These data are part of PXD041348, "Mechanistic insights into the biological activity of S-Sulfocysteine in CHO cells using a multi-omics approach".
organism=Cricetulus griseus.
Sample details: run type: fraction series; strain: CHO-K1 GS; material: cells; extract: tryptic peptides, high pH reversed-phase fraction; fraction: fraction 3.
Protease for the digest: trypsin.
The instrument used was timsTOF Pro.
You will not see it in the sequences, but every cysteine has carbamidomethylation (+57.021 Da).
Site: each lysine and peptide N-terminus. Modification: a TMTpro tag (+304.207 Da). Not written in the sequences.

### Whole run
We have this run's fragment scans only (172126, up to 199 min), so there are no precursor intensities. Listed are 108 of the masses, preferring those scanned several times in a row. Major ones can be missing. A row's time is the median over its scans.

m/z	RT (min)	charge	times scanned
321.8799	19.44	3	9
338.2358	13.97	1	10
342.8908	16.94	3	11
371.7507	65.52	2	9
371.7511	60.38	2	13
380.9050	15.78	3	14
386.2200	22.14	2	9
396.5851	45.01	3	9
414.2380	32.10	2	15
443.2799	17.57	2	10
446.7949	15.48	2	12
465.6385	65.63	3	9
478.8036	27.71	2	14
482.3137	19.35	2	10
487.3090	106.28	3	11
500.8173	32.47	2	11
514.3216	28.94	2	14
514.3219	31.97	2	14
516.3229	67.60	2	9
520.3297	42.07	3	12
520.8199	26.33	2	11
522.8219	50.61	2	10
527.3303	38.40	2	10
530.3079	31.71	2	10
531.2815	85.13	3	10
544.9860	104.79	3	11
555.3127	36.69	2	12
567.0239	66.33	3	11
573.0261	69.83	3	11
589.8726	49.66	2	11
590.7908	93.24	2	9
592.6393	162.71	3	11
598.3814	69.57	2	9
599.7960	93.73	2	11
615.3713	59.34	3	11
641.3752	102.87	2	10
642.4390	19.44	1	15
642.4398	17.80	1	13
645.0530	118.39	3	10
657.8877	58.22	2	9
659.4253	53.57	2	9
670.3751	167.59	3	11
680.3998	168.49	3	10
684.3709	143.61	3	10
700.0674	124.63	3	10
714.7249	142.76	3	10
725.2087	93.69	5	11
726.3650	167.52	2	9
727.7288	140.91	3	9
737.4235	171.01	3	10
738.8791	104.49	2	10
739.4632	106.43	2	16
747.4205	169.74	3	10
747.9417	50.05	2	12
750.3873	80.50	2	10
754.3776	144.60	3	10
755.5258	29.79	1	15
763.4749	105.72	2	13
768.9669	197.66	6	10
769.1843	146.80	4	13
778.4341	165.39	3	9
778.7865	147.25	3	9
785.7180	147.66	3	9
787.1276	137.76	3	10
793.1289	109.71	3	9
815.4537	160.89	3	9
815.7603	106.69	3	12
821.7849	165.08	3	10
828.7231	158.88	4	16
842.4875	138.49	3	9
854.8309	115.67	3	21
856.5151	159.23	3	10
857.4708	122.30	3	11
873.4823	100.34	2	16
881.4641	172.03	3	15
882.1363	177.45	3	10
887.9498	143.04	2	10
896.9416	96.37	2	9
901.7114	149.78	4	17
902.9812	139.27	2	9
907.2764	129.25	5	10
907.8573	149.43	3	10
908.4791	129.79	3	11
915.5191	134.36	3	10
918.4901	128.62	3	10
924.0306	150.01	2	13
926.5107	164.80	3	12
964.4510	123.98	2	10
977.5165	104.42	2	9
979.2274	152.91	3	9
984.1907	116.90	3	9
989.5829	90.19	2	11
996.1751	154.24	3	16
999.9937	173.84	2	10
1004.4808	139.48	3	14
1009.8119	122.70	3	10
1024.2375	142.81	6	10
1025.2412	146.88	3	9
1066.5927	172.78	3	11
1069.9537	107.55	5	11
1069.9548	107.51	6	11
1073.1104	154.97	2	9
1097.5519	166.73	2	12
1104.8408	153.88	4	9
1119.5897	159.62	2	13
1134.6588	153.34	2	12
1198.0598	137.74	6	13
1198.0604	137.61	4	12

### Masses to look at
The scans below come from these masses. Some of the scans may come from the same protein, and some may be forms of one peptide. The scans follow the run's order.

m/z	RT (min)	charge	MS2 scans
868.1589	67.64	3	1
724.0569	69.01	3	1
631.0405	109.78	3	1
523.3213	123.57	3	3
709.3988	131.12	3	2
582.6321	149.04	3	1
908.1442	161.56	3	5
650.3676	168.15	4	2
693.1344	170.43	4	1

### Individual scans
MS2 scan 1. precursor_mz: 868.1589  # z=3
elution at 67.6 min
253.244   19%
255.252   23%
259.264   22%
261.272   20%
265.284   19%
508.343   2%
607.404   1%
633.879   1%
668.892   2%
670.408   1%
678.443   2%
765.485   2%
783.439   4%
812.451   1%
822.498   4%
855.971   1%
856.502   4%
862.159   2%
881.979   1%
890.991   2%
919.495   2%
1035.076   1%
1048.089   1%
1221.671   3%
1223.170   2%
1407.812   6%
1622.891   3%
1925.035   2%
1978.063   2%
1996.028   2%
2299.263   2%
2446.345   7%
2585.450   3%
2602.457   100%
Proposed peptide: KEGTGPSAASAGSAGSAVGK - 0.90
From: Eukaryotic translation initiation factor 3 subunit H (Eif3h, A0A9J7GKU3)
Interpreted peaks: 508.343 -> y2, 607.404 -> y3, 678.443 -> y4, 765.485 -> y5, 822.498 -> y6, 668.892 -> b8^2+, 1407.812 -> b9, 783.439 -> b11^2+, 1622.891 -> b12, 890.991 -> b14^2+, 919.495 -> b15^2+, 1925.035 -> b16, 1996.028 -> b17, 881.979 -> b14-H2O^2+, 1978.063 -> b17-H2O, 862.159 -> parent-H2O^3+, 2602.457 -> parent

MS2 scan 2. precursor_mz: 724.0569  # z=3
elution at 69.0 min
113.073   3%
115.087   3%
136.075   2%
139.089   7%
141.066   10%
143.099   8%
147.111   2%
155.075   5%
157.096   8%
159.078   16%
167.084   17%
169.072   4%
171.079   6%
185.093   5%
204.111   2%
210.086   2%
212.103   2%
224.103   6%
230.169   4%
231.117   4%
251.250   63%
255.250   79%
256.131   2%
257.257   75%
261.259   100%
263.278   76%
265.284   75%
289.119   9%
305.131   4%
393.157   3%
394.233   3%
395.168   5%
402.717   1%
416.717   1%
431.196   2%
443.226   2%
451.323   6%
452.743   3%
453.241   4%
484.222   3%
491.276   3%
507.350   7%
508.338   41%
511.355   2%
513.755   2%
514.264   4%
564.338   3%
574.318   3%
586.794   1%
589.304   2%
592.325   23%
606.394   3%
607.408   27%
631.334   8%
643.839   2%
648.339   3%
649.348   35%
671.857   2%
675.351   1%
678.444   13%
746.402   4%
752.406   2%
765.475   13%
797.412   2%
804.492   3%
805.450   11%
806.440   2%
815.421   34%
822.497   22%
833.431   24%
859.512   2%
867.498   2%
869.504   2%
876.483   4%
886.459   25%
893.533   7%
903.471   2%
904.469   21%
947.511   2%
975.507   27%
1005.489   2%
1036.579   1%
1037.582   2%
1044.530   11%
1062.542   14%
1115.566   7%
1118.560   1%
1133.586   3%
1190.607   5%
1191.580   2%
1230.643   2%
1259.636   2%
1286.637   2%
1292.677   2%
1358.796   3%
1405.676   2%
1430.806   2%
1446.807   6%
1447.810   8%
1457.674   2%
Compared with scan 1, the neutral mass is about 432.31 Da lighter. Shared peaks include scan 1's y2, y3, y4, y5 and y6. Moved by the same mass: that scan's b9 to 975.507 (b8 here), b12 to 1190.607 (b11 here).
Proposed peptide: EGTGPSAASAGSAGSAVGK - 0.99
From: Eukaryotic translation initiation factor 3 subunit H (Eif3h, A0A9J7GKU3)
Interpreted peaks: 451.323 -> y1, 508.338 -> y2, 607.408 -> y3, 678.444 -> y4, 765.475 -> y5, 822.497 -> y6, 893.533 -> y7, 1037.582 -> y9, 491.276 -> b2, 592.325 -> b3, 649.348 -> b4, 746.402 -> b5, 833.431 -> b6, 904.469 -> b7, 975.507 -> b8, 1062.542 -> b9, 1133.586 -> b10, 1190.607 -> b11, 1405.676 -> b14, 804.492 -> y6-H2O, 752.406 -> y15-H2O^2+, 574.318 -> b3-H2O, 631.334 -> b4-H2O, 815.421 -> b6-H2O, 886.459 -> b7-H2O, 1044.530 -> b9-H2O, 1115.566 -> b10-H2O, 1259.636 -> b12-H2O, 564.338 -> a3, 947.511 -> a8, 256.131 -> internal TGP

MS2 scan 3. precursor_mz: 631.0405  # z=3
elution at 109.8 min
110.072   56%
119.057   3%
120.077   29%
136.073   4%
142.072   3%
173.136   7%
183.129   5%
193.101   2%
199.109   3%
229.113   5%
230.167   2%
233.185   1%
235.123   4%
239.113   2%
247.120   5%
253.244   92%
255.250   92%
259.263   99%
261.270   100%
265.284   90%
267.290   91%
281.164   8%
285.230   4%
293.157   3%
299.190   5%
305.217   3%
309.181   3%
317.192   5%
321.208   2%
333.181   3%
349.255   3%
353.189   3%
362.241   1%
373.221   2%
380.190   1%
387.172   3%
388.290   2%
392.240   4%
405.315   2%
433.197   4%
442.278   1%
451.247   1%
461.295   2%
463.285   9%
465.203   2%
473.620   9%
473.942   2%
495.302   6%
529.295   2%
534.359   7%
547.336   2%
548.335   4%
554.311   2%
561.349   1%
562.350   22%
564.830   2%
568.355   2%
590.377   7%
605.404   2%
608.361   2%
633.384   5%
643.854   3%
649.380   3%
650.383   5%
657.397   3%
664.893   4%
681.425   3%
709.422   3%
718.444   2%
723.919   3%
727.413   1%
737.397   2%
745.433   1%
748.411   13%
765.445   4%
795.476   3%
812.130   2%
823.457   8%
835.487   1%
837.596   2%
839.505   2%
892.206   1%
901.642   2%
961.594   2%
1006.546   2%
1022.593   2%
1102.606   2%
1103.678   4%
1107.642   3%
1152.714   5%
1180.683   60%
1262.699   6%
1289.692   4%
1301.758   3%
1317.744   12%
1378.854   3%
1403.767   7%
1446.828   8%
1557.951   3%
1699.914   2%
Proposed peptide: SAVADKHELLSL - 0.25; alternatively none of these - 0.75
From: Eukaryotic translation initiation factor 3 subunit H (Eif3h, A0A9J7GKU3), if the peptide is right
Interpreted peaks: 392.240 -> b1, 463.285 -> b2, 562.350 -> b3, 633.384 -> b4, 748.411 -> b5, 1446.828 -> b8, 723.919 -> b8^2+, 650.383 -> b7-H2O^2+, 534.359 -> a3, 110.072 -> immonium H

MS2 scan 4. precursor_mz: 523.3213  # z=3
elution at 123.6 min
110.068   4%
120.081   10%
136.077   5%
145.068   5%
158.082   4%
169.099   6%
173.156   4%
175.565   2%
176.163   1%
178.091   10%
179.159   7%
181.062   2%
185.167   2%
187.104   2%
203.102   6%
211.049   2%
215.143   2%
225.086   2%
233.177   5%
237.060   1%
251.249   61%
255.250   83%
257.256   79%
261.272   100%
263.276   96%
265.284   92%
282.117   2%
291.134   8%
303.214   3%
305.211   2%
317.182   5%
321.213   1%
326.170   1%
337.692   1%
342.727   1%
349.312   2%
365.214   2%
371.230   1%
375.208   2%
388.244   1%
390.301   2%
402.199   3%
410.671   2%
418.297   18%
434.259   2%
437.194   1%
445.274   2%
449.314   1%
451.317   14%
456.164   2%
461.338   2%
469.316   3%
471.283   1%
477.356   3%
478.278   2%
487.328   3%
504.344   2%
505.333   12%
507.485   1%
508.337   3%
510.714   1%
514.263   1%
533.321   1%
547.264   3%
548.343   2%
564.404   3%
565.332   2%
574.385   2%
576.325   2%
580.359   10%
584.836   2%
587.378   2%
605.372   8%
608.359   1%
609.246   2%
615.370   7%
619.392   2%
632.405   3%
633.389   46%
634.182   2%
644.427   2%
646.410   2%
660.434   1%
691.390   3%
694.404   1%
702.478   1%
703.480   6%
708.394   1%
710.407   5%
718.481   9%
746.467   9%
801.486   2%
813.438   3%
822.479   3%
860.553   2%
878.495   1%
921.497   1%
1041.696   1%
Proposed peptide: not identified

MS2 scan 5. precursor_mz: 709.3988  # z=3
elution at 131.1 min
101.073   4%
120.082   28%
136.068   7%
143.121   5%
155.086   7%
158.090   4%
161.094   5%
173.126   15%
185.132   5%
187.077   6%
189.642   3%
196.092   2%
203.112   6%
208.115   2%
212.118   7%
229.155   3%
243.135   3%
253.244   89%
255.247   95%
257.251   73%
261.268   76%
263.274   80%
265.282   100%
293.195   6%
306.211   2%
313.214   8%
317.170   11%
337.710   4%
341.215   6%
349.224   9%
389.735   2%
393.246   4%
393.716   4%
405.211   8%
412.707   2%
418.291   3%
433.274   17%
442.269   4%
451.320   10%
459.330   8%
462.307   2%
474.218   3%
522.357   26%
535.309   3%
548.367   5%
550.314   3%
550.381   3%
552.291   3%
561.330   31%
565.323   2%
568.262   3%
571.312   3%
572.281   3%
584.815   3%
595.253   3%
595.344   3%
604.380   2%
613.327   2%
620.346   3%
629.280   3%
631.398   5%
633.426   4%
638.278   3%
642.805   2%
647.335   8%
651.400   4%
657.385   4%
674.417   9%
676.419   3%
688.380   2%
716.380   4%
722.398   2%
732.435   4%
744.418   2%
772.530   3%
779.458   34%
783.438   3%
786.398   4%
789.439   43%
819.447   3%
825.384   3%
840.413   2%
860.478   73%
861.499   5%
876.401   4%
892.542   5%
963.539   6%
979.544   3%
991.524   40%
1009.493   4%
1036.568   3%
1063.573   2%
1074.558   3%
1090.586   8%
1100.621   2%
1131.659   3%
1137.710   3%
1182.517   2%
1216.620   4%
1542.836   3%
Proposed peptide: QQIDAMVGSLAGEAK - 0.99
From: Transcription initiation factor TFIID subunit 5 (A0A8C2QEM4)
Interpreted peaks: 451.320 -> y1, 522.357 -> y2, 651.400 -> y3, 779.458 -> y5, 892.542 -> y6, 783.438 -> y13^2+, 433.274 -> b1, 561.330 -> b2, 674.417 -> b3, 789.439 -> b4, 860.478 -> b5, 991.524 -> b6, 1090.586 -> b7, 657.385 -> b3-NH3, 1216.620 -> b9-H2O

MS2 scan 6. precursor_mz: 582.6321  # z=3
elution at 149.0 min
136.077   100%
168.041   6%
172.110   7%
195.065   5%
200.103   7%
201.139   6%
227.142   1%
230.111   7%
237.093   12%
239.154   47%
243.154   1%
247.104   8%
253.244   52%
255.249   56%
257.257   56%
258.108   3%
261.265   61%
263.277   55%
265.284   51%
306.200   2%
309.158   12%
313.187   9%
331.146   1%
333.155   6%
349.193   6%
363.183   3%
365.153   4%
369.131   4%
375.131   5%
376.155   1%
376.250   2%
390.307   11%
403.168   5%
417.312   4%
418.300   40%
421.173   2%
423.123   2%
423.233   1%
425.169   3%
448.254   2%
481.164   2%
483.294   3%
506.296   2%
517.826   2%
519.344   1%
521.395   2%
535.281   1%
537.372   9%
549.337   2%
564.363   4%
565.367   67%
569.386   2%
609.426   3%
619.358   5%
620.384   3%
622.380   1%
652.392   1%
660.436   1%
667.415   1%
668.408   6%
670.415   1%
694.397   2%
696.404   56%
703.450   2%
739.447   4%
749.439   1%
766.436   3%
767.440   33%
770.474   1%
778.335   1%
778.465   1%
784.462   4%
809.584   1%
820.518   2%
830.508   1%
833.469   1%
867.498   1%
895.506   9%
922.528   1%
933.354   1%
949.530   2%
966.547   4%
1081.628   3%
Proposed peptide: LFMAQALQEYNN - 0.99
From: Eukaryotic translation initiation factor 3 subunit H (Eif3h, A0A9J7GKU3)
Interpreted peaks: 247.104 -> y2, 418.300 -> b1, 565.367 -> b2, 696.404 -> b3, 767.440 -> b4, 895.506 -> b5, 966.547 -> b6, 749.439 -> b4-H2O, 390.307 -> a1, 537.372 -> a2, 668.408 -> a3, 739.447 -> a4, 313.187 -> internal QAL, 331.146 -> internal MAQ, 421.173 -> internal QEY, 136.077 -> immonium Y

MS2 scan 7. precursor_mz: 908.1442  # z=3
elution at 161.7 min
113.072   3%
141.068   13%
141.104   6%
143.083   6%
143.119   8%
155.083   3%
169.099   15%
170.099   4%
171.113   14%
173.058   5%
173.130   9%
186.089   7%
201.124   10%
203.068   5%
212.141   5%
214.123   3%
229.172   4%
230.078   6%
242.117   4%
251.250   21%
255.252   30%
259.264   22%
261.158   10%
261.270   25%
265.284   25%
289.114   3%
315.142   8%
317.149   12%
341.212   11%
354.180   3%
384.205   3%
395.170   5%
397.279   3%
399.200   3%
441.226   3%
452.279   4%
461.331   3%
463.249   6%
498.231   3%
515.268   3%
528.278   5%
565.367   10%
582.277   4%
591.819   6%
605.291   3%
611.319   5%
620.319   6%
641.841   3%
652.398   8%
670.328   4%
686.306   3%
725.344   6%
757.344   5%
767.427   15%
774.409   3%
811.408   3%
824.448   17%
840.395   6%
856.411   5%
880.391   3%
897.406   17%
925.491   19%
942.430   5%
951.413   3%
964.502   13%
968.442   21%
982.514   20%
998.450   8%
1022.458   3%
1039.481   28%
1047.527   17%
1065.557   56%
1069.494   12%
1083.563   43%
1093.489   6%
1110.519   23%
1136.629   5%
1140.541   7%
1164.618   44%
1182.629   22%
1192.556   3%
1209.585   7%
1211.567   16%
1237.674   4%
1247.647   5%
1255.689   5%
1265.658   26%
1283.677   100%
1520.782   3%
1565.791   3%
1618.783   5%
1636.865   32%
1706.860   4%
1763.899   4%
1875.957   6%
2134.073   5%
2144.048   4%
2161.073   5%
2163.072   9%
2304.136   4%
Proposed peptide: TPYEWMRRSVASAGSSGSGK - 0.30; alternatively ALAVLAEDPDSALSTHMVTHNLL - 0.15; alternatively none of these - 0.55
Another sequence also explains some of the peaks.
Interpreted peaks (top candidate): 652.398 -> y4, 964.502 -> y16^2+

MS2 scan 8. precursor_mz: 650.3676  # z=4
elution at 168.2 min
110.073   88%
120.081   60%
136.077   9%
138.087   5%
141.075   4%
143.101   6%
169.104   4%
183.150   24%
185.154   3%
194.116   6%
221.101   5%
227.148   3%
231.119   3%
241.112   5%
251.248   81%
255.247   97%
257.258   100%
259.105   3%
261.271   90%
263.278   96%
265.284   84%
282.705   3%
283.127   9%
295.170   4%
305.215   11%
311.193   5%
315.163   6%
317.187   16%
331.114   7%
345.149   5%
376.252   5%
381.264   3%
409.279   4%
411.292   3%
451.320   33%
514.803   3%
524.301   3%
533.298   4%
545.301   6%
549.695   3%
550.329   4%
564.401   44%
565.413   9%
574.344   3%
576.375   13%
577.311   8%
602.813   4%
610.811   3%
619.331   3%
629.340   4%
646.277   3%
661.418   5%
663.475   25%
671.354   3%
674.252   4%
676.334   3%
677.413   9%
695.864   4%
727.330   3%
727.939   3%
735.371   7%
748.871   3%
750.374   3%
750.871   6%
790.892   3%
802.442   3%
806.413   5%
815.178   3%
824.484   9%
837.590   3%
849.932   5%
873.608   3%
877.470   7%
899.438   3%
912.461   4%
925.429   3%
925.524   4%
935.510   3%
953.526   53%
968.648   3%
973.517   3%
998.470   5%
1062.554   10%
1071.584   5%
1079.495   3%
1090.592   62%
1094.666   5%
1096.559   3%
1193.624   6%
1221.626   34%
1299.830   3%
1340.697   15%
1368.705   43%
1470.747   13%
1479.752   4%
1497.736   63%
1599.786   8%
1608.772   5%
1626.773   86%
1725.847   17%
Proposed peptide: ASITFEHMFEEVPIVIK - 0.99
From: Eukaryotic translation initiation factor 3 subunit H (Eif3h, A0A9J7GKU3)
Interpreted peaks: 451.320 -> y1, 564.401 -> y2, 282.705 -> y2^2+, 663.475 -> y3, 873.608 -> y5, 376.252 -> b1, 576.375 -> b3, 677.413 -> b4, 824.484 -> b5, 953.526 -> b6, 1090.592 -> b7, 1221.626 -> b8, 1368.705 -> b9, 1497.736 -> b10, 1626.773 -> b11, 1725.847 -> b12, 935.510 -> b6-H2O, 1608.772 -> b11-H2O, 1193.624 -> a8, 1340.697 -> a9, 409.279 -> internal VPIV, 110.073 -> immonium H, 120.081 -> immonium F, 305.215 -> tag ion

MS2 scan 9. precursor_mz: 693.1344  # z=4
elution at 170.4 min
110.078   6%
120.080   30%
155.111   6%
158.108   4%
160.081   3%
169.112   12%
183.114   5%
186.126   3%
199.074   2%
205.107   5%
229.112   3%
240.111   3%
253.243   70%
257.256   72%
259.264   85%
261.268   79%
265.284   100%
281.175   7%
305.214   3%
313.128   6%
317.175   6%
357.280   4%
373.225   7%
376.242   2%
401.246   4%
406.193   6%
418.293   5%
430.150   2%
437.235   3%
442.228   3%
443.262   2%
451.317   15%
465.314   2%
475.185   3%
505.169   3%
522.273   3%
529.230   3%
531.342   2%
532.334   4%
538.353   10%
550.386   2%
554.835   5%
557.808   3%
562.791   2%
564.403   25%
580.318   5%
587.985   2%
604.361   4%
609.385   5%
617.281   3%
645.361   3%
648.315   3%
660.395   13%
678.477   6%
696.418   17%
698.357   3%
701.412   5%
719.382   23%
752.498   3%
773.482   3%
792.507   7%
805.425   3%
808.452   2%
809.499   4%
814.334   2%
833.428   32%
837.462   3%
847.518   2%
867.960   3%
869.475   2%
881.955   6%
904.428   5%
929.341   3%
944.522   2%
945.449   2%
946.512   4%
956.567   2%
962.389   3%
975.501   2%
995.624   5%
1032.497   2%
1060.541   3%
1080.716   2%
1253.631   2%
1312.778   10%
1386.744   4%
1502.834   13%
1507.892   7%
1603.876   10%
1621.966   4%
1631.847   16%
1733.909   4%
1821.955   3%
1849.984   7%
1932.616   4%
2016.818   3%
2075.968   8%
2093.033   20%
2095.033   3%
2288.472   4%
Proposed peptide: NLQLLMDRVDEMSQDIIK - 0.90
From: Eukaryotic translation initiation factor 3 subunit H (Eif3h, A0A9J7GKU3)
Interpreted peaks: 451.317 -> y1, 564.403 -> y2, 792.507 -> y4, 532.334 -> b2, 660.395 -> b3, 773.482 -> b4, 1502.834 -> b10, 1631.847 -> b11, 881.955 -> b12^2+, 1849.984 -> b13, 2093.033 -> b15, 867.960 -> y12-H2O^2+, 2075.968 -> b15-NH3, 1603.876 -> a11, 305.214 -> tag ion
Probable co-eluting peptide: LGEDNINVVEGNEQFISASK/4 at m/z 693.62, with 604.361 -> b3, 609.385 -> y3, 696.418 -> y4, 719.382 -> b4, 809.499 -> y5, 833.428 -> b5, 946.512 -> b6, 956.567 -> y6

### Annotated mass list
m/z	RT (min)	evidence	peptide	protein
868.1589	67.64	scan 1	KEGTGPSAASAGSAGSAVGK	Eif3h
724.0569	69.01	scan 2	EGTGPSAASAGSAGSAVGK	Eif3h
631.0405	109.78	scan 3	SAVADKHELLSL (only a guess)	Eif3h, if the peptide is right
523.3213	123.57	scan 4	unknown	-
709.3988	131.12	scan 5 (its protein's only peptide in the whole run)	QQIDAMVGSLAGEAK	Transcription initiation factor TFIID subunit 5 (A0A8C2QEM4) (rests on one peptide)
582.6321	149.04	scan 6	LFMAQALQEYNN	Eif3h
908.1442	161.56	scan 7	TPYEWMRRSVASAGSSGSGK (only a guess)	-
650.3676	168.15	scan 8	ASITFEHMFEEVPIVIK	Eif3h
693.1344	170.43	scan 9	NLQLLMDRVDEMSQDIIK	Eif3h

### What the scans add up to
- Scans 1, 2, 6, 8 and 9: 5 peptides of Eukaryotic translation initiation factor 3 subunit H (Eif3h, A0A9J7GKU3). These scans cover residues 5-24, 190-206, 242-259 and 341-352 of its 352 residues. Scan 3 may belong here too.